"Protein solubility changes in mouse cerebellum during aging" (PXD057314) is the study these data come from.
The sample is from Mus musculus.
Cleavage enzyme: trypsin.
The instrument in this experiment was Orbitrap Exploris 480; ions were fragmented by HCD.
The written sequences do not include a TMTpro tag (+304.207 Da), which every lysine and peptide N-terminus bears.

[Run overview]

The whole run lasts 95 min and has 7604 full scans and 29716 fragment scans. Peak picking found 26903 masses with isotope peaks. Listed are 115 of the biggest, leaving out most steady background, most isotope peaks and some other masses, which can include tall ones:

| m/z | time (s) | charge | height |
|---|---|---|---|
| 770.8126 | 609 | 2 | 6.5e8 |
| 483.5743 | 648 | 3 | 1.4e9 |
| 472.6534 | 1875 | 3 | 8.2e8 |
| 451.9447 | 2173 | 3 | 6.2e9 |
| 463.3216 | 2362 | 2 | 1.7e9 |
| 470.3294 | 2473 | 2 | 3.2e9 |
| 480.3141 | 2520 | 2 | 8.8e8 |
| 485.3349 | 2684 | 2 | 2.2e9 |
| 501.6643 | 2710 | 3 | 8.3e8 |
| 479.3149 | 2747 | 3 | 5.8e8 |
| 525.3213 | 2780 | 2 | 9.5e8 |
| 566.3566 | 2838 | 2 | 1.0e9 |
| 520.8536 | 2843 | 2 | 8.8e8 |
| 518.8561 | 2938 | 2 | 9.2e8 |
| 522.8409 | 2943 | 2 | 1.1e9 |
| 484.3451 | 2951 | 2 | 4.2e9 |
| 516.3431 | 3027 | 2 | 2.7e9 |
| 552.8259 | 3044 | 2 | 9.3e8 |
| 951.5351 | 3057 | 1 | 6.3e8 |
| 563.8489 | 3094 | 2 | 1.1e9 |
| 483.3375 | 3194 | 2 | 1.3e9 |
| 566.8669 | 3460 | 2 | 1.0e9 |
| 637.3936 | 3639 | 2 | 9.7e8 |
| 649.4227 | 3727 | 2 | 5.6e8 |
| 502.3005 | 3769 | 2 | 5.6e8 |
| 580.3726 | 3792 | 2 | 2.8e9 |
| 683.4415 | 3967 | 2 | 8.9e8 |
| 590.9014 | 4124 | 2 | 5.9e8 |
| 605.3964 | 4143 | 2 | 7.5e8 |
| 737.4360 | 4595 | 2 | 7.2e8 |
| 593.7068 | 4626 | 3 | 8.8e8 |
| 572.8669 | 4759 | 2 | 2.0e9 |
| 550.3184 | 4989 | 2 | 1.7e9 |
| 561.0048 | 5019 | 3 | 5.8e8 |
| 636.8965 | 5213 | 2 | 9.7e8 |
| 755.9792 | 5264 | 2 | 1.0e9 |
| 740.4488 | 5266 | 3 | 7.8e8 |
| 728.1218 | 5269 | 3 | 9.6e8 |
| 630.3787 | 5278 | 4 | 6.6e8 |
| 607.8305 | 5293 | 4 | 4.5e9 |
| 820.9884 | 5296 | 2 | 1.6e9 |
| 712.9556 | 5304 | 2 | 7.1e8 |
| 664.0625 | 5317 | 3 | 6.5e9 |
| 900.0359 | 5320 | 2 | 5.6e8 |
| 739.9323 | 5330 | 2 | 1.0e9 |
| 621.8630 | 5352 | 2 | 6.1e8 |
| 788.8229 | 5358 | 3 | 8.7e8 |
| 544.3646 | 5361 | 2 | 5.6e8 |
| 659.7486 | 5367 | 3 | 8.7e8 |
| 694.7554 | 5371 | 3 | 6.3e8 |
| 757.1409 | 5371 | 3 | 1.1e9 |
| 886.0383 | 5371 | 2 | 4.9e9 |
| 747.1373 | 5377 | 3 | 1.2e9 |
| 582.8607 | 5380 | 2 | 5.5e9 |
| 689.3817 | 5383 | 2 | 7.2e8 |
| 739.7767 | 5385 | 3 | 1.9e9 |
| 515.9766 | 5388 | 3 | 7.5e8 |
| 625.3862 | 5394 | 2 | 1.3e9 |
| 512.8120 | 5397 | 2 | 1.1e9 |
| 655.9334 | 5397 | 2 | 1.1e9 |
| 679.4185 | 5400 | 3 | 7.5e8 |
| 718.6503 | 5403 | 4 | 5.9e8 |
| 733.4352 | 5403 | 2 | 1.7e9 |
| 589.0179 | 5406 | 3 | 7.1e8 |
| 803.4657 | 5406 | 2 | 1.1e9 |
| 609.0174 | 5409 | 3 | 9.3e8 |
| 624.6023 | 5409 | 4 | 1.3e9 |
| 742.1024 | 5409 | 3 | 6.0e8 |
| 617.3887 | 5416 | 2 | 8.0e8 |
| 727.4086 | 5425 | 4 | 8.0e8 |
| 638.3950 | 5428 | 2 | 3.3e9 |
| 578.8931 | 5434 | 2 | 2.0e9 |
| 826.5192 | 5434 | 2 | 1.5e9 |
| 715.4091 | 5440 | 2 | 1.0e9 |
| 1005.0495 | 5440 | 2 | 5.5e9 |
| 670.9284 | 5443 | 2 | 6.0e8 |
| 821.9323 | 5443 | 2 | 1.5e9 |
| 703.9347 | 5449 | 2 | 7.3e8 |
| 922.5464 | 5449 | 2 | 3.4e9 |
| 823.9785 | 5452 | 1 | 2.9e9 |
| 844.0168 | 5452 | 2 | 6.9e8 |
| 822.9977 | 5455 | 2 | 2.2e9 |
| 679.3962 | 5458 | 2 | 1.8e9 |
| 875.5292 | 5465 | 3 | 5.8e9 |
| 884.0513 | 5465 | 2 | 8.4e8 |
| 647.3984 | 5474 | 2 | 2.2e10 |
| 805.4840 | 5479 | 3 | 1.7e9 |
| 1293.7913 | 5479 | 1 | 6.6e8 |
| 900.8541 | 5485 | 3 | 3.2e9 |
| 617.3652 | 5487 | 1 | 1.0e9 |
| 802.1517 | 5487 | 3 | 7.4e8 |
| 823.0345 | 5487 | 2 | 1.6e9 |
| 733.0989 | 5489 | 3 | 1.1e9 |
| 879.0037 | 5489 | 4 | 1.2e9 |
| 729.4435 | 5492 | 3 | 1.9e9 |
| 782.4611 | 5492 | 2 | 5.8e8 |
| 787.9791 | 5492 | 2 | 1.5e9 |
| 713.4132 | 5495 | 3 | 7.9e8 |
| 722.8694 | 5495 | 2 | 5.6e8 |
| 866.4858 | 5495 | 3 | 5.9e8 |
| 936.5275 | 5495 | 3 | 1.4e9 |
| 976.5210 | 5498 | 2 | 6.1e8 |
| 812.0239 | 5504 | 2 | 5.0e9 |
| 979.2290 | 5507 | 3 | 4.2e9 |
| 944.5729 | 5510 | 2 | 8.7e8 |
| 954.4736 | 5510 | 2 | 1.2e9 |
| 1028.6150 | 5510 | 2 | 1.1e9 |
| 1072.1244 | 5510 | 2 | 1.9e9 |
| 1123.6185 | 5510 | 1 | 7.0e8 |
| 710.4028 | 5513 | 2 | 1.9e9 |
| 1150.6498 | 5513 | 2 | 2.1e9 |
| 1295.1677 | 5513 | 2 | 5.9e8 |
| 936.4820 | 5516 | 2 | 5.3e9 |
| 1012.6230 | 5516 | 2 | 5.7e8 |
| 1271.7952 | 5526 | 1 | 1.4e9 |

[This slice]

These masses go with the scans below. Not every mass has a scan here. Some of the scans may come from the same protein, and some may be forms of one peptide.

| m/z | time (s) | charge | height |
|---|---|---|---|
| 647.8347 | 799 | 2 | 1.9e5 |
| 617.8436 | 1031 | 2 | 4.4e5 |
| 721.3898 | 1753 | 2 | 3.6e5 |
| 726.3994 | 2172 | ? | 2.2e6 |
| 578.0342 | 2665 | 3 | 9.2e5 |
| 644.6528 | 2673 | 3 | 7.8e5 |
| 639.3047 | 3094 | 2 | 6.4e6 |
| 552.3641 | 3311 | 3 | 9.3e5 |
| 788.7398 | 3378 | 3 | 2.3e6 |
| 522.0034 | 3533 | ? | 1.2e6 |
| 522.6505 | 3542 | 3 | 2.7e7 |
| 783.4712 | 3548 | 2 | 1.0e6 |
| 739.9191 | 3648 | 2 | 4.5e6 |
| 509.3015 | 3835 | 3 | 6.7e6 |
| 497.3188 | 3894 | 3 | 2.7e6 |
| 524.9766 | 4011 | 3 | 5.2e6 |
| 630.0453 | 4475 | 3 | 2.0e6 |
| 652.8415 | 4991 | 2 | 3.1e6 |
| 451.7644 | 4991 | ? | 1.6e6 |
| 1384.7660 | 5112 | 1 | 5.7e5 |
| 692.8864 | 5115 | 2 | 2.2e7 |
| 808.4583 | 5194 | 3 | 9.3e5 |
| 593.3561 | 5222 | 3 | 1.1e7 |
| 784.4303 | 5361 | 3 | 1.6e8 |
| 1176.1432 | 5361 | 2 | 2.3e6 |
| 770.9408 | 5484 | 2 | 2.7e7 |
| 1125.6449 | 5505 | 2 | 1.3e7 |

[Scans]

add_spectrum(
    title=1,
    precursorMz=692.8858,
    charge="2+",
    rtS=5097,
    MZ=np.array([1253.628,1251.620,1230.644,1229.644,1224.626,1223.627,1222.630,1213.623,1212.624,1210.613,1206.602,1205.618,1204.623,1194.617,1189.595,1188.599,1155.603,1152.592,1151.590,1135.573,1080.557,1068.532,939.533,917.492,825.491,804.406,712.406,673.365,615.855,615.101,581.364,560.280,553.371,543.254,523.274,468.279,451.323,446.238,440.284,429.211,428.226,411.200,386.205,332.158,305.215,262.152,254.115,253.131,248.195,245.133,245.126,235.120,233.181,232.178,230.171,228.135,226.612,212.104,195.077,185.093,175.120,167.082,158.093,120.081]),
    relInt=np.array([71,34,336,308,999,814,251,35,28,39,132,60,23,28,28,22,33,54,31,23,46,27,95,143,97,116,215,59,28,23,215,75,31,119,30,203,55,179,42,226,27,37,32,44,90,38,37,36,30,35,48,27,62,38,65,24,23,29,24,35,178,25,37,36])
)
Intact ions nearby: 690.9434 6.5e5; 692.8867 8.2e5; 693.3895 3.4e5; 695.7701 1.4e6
Potential peptides: {"YIMLNPSSR": 0.99}
Fragment ions:
mz,ion
175.12,y1
262.15,y2
446.24,y4
560.28,y5
673.37,y6
804.41,y7
917.49,y8
468.28,b1
581.36,b2
712.41,b3
825.49,b4
939.53,b5
158.09,y1-NH3
245.13,y2-NH3
332.16,y3-NH3
428.23,y4-H2O
429.21,y4-NH3
543.25,y5-NH3
440.28,a1
553.37,a2
305.22,tag ion

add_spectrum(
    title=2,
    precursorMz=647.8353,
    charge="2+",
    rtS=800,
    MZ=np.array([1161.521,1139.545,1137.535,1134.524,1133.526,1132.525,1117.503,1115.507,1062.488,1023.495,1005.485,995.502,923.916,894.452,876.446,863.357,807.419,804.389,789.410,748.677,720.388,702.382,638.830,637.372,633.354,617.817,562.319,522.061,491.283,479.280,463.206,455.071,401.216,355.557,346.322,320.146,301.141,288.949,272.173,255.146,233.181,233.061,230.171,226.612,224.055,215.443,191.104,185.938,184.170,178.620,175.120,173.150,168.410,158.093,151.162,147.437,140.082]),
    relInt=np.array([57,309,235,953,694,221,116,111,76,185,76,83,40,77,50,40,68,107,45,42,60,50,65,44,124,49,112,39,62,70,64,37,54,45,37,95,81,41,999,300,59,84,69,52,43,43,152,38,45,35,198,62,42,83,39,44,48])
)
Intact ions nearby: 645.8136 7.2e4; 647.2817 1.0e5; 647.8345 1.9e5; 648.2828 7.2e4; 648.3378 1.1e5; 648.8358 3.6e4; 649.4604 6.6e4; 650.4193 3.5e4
Potential peptides: {"GEAASSSEPR": 0.99}
Fragment ions:
mz,ion
175.12,y1
272.17,y2
401.22,y3
804.39,y8
491.28,b2
562.32,b3
633.35,b4
720.39,b5
807.42,b6
894.45,b7
1023.50,b8
158.09,y1-NH3
255.15,y2-NH3
702.38,b5-H2O
789.41,b6-H2O
876.45,b7-H2O
1005.49,b8-H2O
995.50,a8
638.83,parent-H2O++

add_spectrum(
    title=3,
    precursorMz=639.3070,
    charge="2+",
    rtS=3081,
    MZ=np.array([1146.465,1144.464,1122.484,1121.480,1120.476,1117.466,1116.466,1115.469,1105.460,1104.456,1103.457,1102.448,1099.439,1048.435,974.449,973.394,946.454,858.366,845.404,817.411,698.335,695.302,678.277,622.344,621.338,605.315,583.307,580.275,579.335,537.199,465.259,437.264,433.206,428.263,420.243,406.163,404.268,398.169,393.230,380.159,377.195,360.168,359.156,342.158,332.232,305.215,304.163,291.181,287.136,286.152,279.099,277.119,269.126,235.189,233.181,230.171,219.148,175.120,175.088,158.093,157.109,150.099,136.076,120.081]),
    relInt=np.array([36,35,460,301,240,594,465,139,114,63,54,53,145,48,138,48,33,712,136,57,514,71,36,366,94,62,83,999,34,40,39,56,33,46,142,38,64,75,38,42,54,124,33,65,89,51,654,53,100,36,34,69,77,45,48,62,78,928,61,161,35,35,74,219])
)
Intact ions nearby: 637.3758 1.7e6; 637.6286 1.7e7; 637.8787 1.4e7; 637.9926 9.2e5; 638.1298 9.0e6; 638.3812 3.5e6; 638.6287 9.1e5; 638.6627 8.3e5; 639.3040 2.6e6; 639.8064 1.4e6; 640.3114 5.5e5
Potential peptides: {"DYDFEER": 0.99}
Fragment ions:
mz,ion
175.12,y1
304.16,y2
433.21,y3
580.28,y4
695.30,y5
858.37,y6
420.24,b1
583.31,b2
698.34,b3
845.40,b4
974.45,b5
157.11,y1-H2O
158.09,y1-NH3
286.15,y2-H2O
287.14,y2-NH3
678.28,y5-NH3
817.41,a4
946.45,a5
277.12,internal-FE
279.10,internal-YD
406.16,internal-FEE
120.08,immonium F
136.08,immonium Y
305.22,tag ion

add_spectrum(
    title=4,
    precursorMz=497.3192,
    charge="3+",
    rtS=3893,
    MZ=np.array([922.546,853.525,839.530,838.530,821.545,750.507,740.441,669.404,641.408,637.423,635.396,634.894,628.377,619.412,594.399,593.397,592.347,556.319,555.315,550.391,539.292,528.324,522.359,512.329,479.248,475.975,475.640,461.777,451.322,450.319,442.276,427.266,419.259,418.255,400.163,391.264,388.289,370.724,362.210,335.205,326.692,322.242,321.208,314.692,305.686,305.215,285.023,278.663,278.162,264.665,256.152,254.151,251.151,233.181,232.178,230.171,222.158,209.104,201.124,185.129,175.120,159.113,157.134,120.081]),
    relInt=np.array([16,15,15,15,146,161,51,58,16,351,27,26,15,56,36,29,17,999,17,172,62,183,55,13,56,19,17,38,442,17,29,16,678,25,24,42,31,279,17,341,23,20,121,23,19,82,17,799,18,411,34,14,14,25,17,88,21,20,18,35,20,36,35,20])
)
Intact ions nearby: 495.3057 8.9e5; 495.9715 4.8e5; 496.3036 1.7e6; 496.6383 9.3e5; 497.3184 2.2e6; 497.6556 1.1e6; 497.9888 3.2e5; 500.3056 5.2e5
Potential peptides: {"NHLALSVK": 0.99}
Fragment ions:
mz,ion
451.32,y1
550.39,y2
637.42,y3
750.51,y4
821.55,y5
419.26,b1
556.32,b2
278.66,b2++
669.40,b3
335.21,b3++
740.44,b4
370.72,b4++
853.53,b5
427.27,b5++
619.41,y3-H2O
539.29,b2-NH3
326.69,b3-NH3++
362.21,b4-NH3++
922.55,b6-H2O
461.78,b6-H2O++
391.26,a1
528.32,a2
641.41,a3
157.13,internal-LA-CO
185.13,internal-LA
201.12,internal-LS
251.15,internal-HL
305.22,tag ion

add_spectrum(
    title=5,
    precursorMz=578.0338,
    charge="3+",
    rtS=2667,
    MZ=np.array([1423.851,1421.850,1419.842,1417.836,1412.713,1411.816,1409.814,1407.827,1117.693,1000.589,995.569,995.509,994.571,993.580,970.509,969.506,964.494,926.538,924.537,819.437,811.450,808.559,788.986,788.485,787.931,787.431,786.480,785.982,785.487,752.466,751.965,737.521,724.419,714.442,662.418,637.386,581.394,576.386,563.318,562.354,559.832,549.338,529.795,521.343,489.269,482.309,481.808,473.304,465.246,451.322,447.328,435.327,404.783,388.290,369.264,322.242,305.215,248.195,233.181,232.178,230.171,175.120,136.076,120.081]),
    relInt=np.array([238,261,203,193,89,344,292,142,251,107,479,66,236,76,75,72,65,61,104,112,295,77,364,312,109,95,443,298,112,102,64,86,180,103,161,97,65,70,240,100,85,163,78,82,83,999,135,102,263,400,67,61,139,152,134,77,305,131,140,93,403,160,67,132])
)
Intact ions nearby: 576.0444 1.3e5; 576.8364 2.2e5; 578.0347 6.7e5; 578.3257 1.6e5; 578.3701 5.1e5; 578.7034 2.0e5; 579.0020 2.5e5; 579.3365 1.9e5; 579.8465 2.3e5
Potential peptides: {"KAISSGEK": 0.99}
Fragment ions:
mz,ion
451.32,y1
637.39,y3
724.42,y4
811.45,y5
924.54,y6
995.57,y7
737.52,b1
369.26,b1++
808.56,b2
404.78,b2++
562.35,y2-H2O
305.22,tag ion

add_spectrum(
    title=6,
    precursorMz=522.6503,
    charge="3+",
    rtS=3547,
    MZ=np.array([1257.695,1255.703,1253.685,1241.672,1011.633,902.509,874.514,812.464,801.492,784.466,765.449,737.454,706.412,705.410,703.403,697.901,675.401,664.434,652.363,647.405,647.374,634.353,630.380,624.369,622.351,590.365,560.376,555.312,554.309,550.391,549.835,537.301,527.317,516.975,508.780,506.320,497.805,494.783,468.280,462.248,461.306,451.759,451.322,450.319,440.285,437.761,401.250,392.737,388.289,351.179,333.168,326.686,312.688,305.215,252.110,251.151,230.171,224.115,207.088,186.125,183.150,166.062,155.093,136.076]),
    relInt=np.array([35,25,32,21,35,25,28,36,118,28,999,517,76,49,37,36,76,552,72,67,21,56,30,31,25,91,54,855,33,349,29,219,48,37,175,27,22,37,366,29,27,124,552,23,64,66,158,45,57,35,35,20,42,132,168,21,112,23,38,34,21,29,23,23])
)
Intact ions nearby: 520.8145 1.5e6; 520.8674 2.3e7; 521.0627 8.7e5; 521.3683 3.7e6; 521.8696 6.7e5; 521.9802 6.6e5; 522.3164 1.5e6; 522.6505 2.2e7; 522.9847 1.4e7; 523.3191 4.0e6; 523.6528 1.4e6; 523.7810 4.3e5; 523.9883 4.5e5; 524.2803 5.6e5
Potential peptides: {"YSPLHNVK": 0.99}
Fragment ions:
mz,ion
451.32,y1
550.39,y2
664.43,y3
801.49,y4
401.25,y4++
1011.63,y6
506.32,y6++
549.84,y7++
468.28,b1
555.31,b2
652.36,b3
765.45,b4
902.51,b5
451.76,b5++
508.78,b6++
647.41,y3-NH3
784.47,y4-NH3
392.74,y4-NH3++
497.81,y6-NH3++
537.30,b2-H2O
634.35,b3-H2O
440.29,a1
527.32,a2
624.37,a3
737.45,a4
874.51,a5
516.98,parent-NH3+++
224.12,internal-HN-CO
251.15,internal-LH
252.11,internal-HN
351.18,internal-HNV
462.25,internal-PLHN
136.08,immonium Y
305.22,tag ion

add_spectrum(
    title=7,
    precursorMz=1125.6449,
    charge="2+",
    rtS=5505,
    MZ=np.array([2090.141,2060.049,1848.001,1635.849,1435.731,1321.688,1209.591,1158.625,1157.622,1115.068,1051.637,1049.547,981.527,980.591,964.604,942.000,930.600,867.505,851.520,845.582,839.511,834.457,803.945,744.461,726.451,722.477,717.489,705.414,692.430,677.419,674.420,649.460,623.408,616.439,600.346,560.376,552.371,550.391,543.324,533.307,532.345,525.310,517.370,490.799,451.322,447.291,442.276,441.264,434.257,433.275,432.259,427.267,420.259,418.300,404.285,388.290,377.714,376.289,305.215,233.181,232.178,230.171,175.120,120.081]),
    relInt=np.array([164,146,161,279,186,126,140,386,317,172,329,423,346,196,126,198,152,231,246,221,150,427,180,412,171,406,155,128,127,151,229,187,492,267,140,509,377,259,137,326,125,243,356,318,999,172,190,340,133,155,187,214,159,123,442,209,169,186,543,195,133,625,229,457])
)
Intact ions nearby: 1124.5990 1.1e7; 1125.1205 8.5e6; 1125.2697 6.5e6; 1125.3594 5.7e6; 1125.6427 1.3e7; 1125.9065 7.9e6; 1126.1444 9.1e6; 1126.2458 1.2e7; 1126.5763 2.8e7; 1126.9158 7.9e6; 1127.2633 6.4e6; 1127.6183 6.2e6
Potential peptides: {"VLVTVNYPPTITDVTSAR": 0.90}
Fragment ions:
mz,ion
175.12,y1
533.31,y5
1157.62,y11
404.29,b1
517.37,b2
616.44,b3
717.49,b4
930.60,b6
376.29,a1
305.22,tag ion
1158.63,y11 isotope

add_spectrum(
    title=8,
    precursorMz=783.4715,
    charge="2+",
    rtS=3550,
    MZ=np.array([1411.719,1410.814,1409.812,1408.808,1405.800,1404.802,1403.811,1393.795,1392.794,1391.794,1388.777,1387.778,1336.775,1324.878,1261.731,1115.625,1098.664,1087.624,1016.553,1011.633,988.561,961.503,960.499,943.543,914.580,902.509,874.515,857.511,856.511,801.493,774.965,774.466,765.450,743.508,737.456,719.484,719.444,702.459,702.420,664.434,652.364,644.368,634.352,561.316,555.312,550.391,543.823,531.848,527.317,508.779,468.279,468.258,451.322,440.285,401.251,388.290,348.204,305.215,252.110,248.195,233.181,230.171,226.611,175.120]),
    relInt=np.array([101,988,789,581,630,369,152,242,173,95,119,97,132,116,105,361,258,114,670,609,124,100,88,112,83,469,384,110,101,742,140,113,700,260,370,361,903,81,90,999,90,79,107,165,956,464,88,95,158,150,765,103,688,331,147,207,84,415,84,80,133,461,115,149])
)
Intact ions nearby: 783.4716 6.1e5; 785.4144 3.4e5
Same neutral mass as scan 6, in a different charge state and at about the same time. The peaks in common include that scan's b5, b6++, y1, y2, y3, y4, y4++ and y6.
Potential peptides: {"YSPLHNVK": 0.99}
Fragment ions:
mz,ion
451.32,y1
550.39,y2
664.43,y3
801.49,y4
401.25,y4++
914.58,y5
1011.63,y6
1098.66,y7
468.28,b1
555.31,b2
652.36,b3
765.45,b4
902.51,b5
1016.55,b6
508.78,b6++
1115.63,b7
634.35,b3-H2O
440.29,a1
527.32,a2
737.46,a4
874.52,a5
988.56,a6
1087.62,a7
774.47,parent-H2O++
774.97,parent-NH3++
252.11,internal-HN
348.20,internal-PLH
561.32,internal-PLHNV
305.22,tag ion

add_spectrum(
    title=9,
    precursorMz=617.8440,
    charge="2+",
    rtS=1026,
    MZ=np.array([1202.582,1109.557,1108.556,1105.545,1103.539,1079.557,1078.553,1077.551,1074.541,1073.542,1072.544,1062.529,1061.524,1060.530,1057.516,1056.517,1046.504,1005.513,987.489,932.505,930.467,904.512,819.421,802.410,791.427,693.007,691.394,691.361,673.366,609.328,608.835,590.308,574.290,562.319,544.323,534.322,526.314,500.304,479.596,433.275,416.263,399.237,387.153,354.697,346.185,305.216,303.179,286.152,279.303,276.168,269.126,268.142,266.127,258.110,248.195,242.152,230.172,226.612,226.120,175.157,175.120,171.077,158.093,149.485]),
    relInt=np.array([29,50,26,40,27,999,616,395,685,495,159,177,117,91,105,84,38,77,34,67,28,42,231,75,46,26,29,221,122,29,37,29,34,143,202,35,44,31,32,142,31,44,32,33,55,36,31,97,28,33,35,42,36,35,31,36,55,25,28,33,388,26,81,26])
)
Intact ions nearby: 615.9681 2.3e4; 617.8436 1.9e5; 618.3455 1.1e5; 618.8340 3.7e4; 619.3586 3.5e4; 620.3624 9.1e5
Potential peptides: {"QEEQLQR": 0.99}
Fragment ions:
mz,ion
175.12,y1
303.18,y2
416.26,y3
544.32,y4
673.37,y5
802.41,y6
433.28,b1
562.32,b2
691.36,b3
819.42,b4
932.51,b5
158.09,y1-NH3
286.15,y2-NH3
399.24,y3-NH3
526.31,y4-H2O
534.32,a2
791.43,a4
904.51,a5
608.84,parent-H2O++
609.33,parent-NH3++
387.15,internal-EEQ
305.22,tag ion

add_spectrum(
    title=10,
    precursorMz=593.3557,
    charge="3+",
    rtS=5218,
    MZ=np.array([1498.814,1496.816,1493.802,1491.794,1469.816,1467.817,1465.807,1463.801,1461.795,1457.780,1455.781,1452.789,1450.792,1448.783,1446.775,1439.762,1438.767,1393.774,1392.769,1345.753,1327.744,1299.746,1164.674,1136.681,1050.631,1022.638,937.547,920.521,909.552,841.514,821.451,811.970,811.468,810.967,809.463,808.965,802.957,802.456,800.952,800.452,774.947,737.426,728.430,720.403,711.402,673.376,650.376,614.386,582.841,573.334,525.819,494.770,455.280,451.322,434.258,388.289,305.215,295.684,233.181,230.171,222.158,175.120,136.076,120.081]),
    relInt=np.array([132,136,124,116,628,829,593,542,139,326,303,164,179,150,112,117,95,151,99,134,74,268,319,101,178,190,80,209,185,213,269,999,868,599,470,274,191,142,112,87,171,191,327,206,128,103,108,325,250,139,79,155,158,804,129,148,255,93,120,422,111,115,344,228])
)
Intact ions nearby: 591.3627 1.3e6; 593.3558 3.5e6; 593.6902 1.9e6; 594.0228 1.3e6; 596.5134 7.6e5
Potential peptides: {"ERFTVLNYK": 0.99}
Fragment ions:
mz,ion
451.32,y1
614.39,y2
728.43,y3
841.51,y4
434.26,b1
295.68,b2++
737.43,b3
937.55,b5
1050.63,b6
525.82,b6++
1164.67,b7
582.84,b7++
1327.74,b8
711.40,y3-NH3
573.33,b2-NH3
720.40,b3-NH3
821.45,b4-NH3
920.52,b5-NH3
909.55,a5
1022.64,a6
1136.68,a7
1299.75,a8
120.08,immonium F
136.08,immonium Y
305.22,tag ion

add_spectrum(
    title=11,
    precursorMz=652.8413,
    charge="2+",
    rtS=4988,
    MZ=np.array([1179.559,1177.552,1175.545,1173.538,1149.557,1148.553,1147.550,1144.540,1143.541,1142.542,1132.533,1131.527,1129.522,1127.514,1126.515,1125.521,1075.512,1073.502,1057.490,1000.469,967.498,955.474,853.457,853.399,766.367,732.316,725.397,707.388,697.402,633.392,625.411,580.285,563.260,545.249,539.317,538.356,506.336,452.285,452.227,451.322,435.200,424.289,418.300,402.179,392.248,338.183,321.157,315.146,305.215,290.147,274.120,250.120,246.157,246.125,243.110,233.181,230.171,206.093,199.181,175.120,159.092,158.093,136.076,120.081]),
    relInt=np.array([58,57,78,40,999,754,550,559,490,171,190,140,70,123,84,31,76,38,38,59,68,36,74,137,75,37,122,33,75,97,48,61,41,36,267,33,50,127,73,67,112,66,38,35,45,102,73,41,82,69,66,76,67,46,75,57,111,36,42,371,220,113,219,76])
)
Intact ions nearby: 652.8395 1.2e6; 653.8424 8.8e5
Potential peptides: {"FSWQNYR": 0.99}
Fragment ions:
mz,ion
175.12,y1
338.18,y2
452.23,y3
580.29,y4
766.37,y5
853.40,y6
452.29,b1
539.32,b2
725.40,b3
853.46,b4
967.50,b5
158.09,y1-NH3
321.16,y2-NH3
435.20,y3-NH3
563.26,y4-NH3
707.39,b3-H2O
424.29,a1
697.40,a3
402.18,internal-SWQ
120.08,immonium F
136.08,immonium Y
159.09,immonium W
305.22,tag ion

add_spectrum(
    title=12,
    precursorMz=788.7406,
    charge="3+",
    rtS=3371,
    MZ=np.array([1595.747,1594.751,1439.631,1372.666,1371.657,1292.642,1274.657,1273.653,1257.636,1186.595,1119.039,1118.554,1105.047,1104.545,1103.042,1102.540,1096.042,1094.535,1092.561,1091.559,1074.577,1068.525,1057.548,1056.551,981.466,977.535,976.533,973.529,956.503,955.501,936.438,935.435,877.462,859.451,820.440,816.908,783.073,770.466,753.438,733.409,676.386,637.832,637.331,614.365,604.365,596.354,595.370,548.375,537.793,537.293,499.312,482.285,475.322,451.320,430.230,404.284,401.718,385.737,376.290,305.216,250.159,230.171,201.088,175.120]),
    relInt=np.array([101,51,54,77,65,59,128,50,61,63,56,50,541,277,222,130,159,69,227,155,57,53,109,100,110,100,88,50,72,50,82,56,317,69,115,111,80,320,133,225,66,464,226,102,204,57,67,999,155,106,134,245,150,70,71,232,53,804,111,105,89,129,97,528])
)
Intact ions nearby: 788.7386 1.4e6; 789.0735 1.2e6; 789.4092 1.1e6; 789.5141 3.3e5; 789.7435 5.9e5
Potential peptides: {"VAEESGVDAETSDGTLPARR": 0.99}
Fragment ions:
mz,ion
175.12,y1
499.31,y4
250.16,y4++
770.47,y7
385.74,y7++
537.29,y10++
1273.65,y12
637.33,y12++
404.28,b1
475.32,b2
604.37,b3
733.41,b4
820.44,b5
877.46,b6
976.53,b7
1091.56,b8
1594.75,b13
482.29,y4-NH3
595.37,y5-NH3
753.44,y7-NH3
955.50,y9-NH3
1056.55,y10-NH3
1371.66,y13-NH3
936.44,y18-H2O++
859.45,b6-H2O
376.29,a1
201.09,internal-AE
305.22,tag ion
977.54,b7 isotope
1057.55,y10-NH3 isotope
1372.67,y13-NH3 isotope

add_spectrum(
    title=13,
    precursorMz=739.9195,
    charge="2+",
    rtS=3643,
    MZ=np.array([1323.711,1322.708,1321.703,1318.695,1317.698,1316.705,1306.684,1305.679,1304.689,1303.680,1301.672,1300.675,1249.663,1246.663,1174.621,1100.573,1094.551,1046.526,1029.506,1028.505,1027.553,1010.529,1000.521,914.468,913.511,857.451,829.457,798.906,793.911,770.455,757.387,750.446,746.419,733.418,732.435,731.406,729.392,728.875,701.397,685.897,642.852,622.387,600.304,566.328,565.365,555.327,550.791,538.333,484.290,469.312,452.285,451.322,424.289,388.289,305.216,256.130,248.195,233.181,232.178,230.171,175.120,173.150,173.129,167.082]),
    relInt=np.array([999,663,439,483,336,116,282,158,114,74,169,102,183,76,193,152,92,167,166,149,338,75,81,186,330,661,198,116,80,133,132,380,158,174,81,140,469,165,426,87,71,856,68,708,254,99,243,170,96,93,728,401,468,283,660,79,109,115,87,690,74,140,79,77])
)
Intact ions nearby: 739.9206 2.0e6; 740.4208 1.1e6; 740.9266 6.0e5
Potential peptides: {"FNYQGNK": 0.99}
Fragment ions:
mz,ion
451.32,y1
565.37,y2
622.39,y3
750.45,y4
913.51,y5
1027.55,y6
452.29,b1
566.33,b2
729.39,b3
857.45,b4
914.47,b5
732.44,y4-H2O
733.42,y4-NH3
1010.53,y6-NH3
424.29,a1
538.33,a2
701.40,a3
829.46,a4
731.41,parent-NH3++
305.22,tag ion

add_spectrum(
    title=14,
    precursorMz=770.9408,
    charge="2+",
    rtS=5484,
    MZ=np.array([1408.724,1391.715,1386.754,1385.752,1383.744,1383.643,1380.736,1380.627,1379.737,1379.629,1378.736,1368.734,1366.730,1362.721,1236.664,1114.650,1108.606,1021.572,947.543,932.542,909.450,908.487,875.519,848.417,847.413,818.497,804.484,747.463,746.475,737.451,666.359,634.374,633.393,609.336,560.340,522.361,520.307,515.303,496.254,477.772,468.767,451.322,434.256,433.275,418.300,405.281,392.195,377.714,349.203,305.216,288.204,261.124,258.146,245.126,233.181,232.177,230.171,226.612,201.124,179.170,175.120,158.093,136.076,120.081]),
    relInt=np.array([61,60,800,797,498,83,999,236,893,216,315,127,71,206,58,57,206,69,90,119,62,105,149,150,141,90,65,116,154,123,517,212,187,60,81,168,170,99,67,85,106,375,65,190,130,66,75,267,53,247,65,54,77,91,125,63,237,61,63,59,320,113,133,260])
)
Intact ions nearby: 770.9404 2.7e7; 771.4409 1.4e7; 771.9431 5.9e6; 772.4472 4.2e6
Potential peptides: {"QSILEGLSFSR": 0.99}
Fragment ions:
mz,ion
175.12,y1
496.25,y4
609.34,y5
666.36,y6
908.49,y8
1021.57,y9
1108.61,y10
433.28,b1
520.31,b2
633.39,b3
746.48,b4
875.52,b5
932.54,b6
158.09,y1-NH3
245.13,y2-NH3
392.20,y3-NH3
1114.65,b8-H2O
405.28,a1
258.15,internal-GLS
120.08,immonium F
305.22,tag ion

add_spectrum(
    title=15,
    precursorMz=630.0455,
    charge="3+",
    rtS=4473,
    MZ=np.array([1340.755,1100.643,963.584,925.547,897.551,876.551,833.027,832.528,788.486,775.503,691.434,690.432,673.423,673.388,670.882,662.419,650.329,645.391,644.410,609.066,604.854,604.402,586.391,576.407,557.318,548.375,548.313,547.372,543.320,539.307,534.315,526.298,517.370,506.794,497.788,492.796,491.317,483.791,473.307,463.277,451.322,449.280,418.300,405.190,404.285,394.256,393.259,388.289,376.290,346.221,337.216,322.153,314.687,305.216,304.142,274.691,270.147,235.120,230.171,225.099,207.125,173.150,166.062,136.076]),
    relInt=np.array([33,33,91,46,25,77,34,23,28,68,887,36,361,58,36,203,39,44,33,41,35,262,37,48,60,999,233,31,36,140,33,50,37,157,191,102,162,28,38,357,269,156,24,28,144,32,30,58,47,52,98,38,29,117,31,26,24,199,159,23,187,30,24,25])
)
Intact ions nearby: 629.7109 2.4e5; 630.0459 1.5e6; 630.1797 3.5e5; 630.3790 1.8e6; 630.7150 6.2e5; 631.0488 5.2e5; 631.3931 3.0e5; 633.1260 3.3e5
Potential peptides: {"VSLSPHSTLNPK": 0.99}
Fragment ions:
mz,ion
451.32,y1
548.38,y2
274.69,y2++
662.42,y3
775.50,y4
876.55,y5
963.58,y6
1100.64,y7
404.29,b1
491.32,b2
604.40,b3
691.43,b4
788.49,b5
925.55,b6
463.28,b6++
506.79,b7++
557.32,b8++
1340.76,b10
670.88,b10++
644.41,y3-H2O
645.39,y3-NH3
473.31,b2-H2O
586.39,b3-H2O
673.42,b4-H2O
497.79,b7-H2O++
548.31,b8-H2O++
604.85,b9-H2O++
376.29,a1
576.41,a3
897.55,a6
207.13,internal-PH-CO
225.10,internal-HS
235.12,internal-PH
304.14,internal-SPH-H2O
322.15,internal-SPH
650.33,internal-PHSTLN
305.22,tag ion

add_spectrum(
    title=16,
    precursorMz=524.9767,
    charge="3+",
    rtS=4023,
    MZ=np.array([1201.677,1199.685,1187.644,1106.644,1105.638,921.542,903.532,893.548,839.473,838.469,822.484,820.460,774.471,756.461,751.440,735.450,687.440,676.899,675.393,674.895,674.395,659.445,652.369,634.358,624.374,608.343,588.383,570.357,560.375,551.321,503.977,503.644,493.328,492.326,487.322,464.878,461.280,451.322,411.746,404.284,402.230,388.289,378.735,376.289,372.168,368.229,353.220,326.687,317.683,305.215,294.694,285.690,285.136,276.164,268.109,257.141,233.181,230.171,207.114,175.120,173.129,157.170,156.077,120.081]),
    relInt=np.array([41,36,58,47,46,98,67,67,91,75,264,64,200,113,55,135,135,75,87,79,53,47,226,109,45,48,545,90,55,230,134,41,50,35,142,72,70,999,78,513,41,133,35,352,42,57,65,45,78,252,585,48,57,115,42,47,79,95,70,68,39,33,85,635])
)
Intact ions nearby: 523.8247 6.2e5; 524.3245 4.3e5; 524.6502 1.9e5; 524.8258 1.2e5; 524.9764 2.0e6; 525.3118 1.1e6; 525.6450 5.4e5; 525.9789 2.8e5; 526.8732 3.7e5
Potential peptides: {"VM[+15.9949]TVSFHK": 0.99}
Fragment ions:
mz,ion
451.32,y1
588.38,y2
294.69,y2++
735.45,y3
368.23,y3++
822.48,y4
411.75,y4++
461.28,y5++
404.28,b1
551.32,b2
652.37,b3
751.44,b4
838.47,b5
1105.64,y7-CH4SO
487.32,b2-CH4SO
634.36,b3-H2O
687.44,b4-CH4SO
774.47,b5-CH4SO
820.46,b5-H2O
921.54,b6-CH4SO
376.29,a1
624.37,a3
503.64,parent-CH4SO+++
257.14,internal-FH-CO
285.14,internal-FH
372.17,internal-SFH
120.08,immonium F
305.22,tag ion
1106.64,y7-CH4SO isotope

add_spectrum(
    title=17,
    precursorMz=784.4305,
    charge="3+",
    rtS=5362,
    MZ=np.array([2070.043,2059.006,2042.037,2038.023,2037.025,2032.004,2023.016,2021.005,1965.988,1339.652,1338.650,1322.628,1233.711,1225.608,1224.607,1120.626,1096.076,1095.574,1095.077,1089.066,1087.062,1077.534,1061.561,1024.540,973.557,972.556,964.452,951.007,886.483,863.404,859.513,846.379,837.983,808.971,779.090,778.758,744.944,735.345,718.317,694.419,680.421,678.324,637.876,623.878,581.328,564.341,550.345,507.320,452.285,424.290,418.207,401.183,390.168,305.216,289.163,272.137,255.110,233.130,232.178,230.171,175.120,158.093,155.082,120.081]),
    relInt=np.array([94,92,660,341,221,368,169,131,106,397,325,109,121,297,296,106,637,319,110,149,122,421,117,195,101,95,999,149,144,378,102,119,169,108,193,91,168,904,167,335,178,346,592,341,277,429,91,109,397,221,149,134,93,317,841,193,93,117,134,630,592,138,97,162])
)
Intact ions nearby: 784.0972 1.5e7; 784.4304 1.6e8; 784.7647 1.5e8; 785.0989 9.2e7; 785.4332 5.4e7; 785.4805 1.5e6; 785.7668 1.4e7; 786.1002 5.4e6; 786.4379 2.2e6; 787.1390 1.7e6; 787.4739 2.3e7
Potential peptides: {"FEKNFITQGPYENR": 0.99}
Fragment ions:
mz,ion
175.12,y1
289.16,y2
418.21,y3
678.32,y5
735.35,y6
863.40,y7
964.45,y8
1077.53,y9
1224.61,y10
1338.65,y11
452.29,b1
581.33,b2
507.32,b3++
564.34,b4++
637.88,b5++
694.42,b6++
744.94,b7++
808.97,b8++
158.09,y1-NH3
272.14,y2-NH3
401.18,y3-NH3
718.32,y6-NH3
846.38,y7-NH3
424.29,a1
778.76,parent-NH3+++
155.08,internal-GP
390.17,internal-PYE
120.08,immonium F
305.22,tag ion
779.09,parent-NH3+++ isotope
1225.61,y10 isotope
1339.65,y11 isotope

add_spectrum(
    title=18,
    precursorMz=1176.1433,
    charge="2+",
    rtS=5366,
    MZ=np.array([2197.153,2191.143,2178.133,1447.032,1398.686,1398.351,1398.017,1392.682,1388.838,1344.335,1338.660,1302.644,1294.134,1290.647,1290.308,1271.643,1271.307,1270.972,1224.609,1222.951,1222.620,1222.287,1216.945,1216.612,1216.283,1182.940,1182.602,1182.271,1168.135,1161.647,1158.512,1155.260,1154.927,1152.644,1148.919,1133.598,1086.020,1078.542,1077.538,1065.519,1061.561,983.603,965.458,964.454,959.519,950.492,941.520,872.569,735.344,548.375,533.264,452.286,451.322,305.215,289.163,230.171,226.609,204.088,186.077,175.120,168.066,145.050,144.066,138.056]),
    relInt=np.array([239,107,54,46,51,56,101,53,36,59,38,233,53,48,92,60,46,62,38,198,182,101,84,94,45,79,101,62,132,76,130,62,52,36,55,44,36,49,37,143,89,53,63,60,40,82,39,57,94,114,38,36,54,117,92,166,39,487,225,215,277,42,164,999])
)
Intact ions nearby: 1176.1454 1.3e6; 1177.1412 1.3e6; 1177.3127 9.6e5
Same neutral mass as scan 17, at another charge and at about the same time. The peaks in common include that scan's b1, y1, y2, y6, y8, y9, y10 and y11.
Potential peptides: {"FEKNFITQGPYENR": 0.90}
Fragment ions:
mz,ion
175.12,y1
289.16,y2
735.34,y6
964.45,y8
1077.54,y9
1224.61,y10
1338.66,y11
452.29,b1
305.22,tag ion
965.46,y8 isotope
1078.54,y9 isotope

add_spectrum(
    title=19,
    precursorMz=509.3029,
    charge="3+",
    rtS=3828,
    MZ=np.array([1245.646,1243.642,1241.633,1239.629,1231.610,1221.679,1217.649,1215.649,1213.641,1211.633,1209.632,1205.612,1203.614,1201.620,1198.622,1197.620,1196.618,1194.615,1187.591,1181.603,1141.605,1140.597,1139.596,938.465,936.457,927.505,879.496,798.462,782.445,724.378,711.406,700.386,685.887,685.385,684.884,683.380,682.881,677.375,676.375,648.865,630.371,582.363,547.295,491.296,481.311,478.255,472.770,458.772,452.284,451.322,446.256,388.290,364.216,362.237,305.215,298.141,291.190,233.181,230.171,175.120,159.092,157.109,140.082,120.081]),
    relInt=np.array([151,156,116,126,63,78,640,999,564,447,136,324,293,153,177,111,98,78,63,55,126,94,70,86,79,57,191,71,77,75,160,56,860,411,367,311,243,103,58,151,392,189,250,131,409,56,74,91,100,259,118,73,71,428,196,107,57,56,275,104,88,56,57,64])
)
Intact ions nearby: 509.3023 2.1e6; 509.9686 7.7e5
Potential peptides: {"WRPAEMK": 0.90}
Fragment ions:
mz,ion
451.32,y1
582.36,y2
711.41,y3
782.45,y4
879.50,y5
491.30,b1
472.77,b5++
630.37,b2-NH3
364.22,b3-NH3++
798.46,b4-NH3
927.51,b5-NH3
159.09,immonium W
305.22,tag ion

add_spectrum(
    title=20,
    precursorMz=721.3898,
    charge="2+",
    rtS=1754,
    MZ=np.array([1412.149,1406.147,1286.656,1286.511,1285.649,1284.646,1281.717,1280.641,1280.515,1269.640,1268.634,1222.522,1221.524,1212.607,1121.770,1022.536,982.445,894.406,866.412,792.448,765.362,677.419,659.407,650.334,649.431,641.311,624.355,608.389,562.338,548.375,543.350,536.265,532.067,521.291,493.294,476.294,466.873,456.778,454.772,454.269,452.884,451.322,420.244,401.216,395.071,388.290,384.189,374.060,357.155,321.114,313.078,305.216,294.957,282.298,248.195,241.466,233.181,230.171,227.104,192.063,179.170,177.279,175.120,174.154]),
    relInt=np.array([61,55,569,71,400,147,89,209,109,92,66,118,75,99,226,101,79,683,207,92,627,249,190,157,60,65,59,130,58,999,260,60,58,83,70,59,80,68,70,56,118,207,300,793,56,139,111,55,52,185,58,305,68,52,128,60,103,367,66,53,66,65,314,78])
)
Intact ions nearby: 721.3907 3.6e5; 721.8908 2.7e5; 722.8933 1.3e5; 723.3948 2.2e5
Potential peptides: {"DTEDEPK": 0.99}
Fragment ions:
mz,ion
451.32,y1
548.38,y2
677.42,y3
792.45,y4
1022.54,y6
420.24,b1
521.29,b2
650.33,b3
765.36,b4
894.41,b5
659.41,y3-H2O
493.29,a2
866.41,a5
305.22,tag ion

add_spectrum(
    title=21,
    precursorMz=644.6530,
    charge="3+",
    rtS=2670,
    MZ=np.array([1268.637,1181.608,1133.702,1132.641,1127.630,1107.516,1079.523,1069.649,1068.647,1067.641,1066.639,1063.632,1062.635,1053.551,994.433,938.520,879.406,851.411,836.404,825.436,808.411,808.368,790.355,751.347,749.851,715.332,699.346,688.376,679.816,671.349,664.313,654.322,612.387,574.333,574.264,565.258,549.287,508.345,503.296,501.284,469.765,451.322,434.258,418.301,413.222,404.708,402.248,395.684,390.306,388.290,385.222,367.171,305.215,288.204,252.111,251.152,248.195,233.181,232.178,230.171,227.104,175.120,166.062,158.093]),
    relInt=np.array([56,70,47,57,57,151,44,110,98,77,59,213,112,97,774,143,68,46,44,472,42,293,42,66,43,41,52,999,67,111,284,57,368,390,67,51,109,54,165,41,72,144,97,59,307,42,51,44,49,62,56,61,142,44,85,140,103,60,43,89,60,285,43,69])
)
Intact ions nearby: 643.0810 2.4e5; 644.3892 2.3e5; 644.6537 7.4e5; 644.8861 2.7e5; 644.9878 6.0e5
Potential peptides: {"EDDSGADLHNATNLR": 0.99}
Fragment ions:
mz,ion
175.12,y1
288.20,y2
402.25,y3
503.30,y4
574.33,y5
688.38,y6
825.44,y7
413.22,y7++
938.52,y8
469.77,y8++
1053.55,y9
1181.61,y11
1268.64,y12
749.85,y14++
434.26,b1
549.29,b2
664.31,b3
751.35,b4
808.37,b5
879.41,b6
994.43,b7
1107.52,b8
679.82,b10++
715.33,b11++
158.09,y1-NH3
385.22,y3-NH3
671.35,y6-NH3
808.41,y7-NH3
404.71,y7-NH3++
790.36,b5-H2O
851.41,a6
1079.52,a8
251.15,internal-LH
252.11,internal-HN
305.22,tag ion

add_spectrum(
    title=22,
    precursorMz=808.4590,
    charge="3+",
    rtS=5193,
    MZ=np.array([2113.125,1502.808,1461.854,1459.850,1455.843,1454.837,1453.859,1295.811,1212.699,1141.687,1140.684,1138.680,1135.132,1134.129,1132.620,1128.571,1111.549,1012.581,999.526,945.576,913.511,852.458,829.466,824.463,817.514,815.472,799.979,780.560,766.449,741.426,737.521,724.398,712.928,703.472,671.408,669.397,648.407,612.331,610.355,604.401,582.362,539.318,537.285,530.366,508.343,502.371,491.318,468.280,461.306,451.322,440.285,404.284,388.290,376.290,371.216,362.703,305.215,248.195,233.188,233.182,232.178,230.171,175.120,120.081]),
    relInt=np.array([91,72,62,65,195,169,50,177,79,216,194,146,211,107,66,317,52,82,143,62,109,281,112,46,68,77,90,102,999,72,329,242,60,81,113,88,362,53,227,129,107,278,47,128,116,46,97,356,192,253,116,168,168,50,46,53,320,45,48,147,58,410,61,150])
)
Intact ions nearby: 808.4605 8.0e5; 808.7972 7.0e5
Potential peptides: {"YAANQFEPKPSMK": 0.99}
Fragment ions:
mz,ion
451.32,y1
582.36,y2
669.40,y3
766.45,y4
1295.81,y6
648.41,y6++
712.93,y7++
468.28,b1
539.32,b2
610.36,b3
724.40,b4
852.46,b5
999.53,b6
1128.57,b7
829.47,b9++
1111.55,b7-NH3
440.29,a1
824.46,a5
502.37,internal-PK-CO
530.37,internal-PK
120.08,immonium F
305.22,tag ion
Looks chimeric with: VSIVNQYGK (2+), giving b2 491.32, y2 508.34, b3 604.40, y3 671.41, b4 703.47, b5 817.51, y5 913.51, b6 945.58, y6 1012.58, y8 1212.70

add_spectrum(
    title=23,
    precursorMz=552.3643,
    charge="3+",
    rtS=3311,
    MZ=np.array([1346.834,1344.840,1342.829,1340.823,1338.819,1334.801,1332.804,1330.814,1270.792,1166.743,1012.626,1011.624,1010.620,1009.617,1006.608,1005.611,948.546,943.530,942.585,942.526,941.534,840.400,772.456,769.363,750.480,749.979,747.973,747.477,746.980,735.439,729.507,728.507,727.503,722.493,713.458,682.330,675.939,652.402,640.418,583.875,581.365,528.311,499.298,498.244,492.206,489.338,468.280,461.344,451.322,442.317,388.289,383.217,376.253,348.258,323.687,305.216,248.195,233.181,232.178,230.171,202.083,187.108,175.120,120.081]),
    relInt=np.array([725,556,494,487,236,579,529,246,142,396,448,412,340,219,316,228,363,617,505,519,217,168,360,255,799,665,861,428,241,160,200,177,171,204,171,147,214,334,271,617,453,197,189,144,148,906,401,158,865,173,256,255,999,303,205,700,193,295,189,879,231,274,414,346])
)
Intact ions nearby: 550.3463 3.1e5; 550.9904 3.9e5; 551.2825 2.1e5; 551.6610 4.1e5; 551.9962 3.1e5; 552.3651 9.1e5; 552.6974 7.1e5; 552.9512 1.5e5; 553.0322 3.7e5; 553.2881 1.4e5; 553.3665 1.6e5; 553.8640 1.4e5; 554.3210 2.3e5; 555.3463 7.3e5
Potential peptides: {"ALPADKK": 0.90}
Fragment ions:
mz,ion
451.32,y1
442.32,y2++
1166.74,y5
583.88,y5++
640.42,y6++
376.25,b1
489.34,b2
772.46,b5
348.26,a1
461.34,a2
305.22,tag ion

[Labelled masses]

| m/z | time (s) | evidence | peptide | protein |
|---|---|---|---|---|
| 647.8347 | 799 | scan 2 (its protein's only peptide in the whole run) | GEAASSSEPR | Pja1 (rests on one peptide) |
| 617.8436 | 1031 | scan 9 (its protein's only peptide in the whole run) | QEEQLQR | B3gat3 (rests on one peptide) |
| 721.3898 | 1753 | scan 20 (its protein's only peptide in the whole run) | DTEDEPK | Mapk12 (rests on one peptide) |
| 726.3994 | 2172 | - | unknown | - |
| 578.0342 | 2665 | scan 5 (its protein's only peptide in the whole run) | KAISSGEK | Wwc2 (rests on one peptide) |
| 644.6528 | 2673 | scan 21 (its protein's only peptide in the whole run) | EDDSGADLHNATNLR | Uncharacterized protein KIAA0930 homolog (Q3UE31) (rests on one peptide) |
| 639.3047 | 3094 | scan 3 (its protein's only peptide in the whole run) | DYDFEER | Zmat2 (rests on one peptide) |
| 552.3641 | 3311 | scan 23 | ALPADKK | Pclo |
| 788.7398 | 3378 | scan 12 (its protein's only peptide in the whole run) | VAEESGVDAETSDGTLPARR | Abca1 (rests on one peptide) |
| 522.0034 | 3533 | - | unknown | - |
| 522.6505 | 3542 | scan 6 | YSPLHNVK | Prep |
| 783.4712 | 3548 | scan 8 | YSPLHNVK | Prep |
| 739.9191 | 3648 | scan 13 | FNYQGNK | Dmxl1 |
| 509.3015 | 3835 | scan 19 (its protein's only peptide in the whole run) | WRPAEMK | Usp47 (rests on one peptide) |
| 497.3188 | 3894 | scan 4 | NHLALSVK | Dmxl1 |
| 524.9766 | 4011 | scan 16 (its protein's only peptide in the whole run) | VM[+15.9949]TVSFHK | Hdac1 (or a close relative) (rests on one peptide) |
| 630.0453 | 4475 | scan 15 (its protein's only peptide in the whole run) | VSLSPHSTLNPK | Nacad (rests on one peptide) |
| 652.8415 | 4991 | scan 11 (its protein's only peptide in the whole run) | FSWQNYR | Man1c1 (rests on one peptide) |
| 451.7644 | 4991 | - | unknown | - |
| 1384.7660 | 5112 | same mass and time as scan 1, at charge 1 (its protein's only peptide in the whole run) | YIMLNPSSR | Top1 (rests on one peptide) |
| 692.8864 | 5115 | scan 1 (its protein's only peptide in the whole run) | YIMLNPSSR | Top1 (rests on one peptide) |
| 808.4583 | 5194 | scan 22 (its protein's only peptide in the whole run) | YAANQFEPKPSMK | Kl (rests on one peptide) |
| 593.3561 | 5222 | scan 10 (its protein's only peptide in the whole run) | ERFTVLNYK | Ptgr2 (rests on one peptide) |
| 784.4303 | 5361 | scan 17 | FEKNFITQGPYENR | Atp6v1b2 (or a close relative) |
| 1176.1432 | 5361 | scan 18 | FEKNFITQGPYENR | Atp6v1b2 (or a close relative) |
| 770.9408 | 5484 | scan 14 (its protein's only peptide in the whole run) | QSILEGLSFSR | FAM120A (rests on one peptide) |
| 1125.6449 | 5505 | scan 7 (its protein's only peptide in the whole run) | VLVTVNYPPTITDVTSAR | Iglon5 (rests on one peptide) |

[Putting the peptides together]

- Scans 4 and 13: 2 peptides of DmX-like protein 1 (Dmxl1, Q6PNC0). These scans cover residues 2571-2578 and 2781-2787 of its 3013 residues.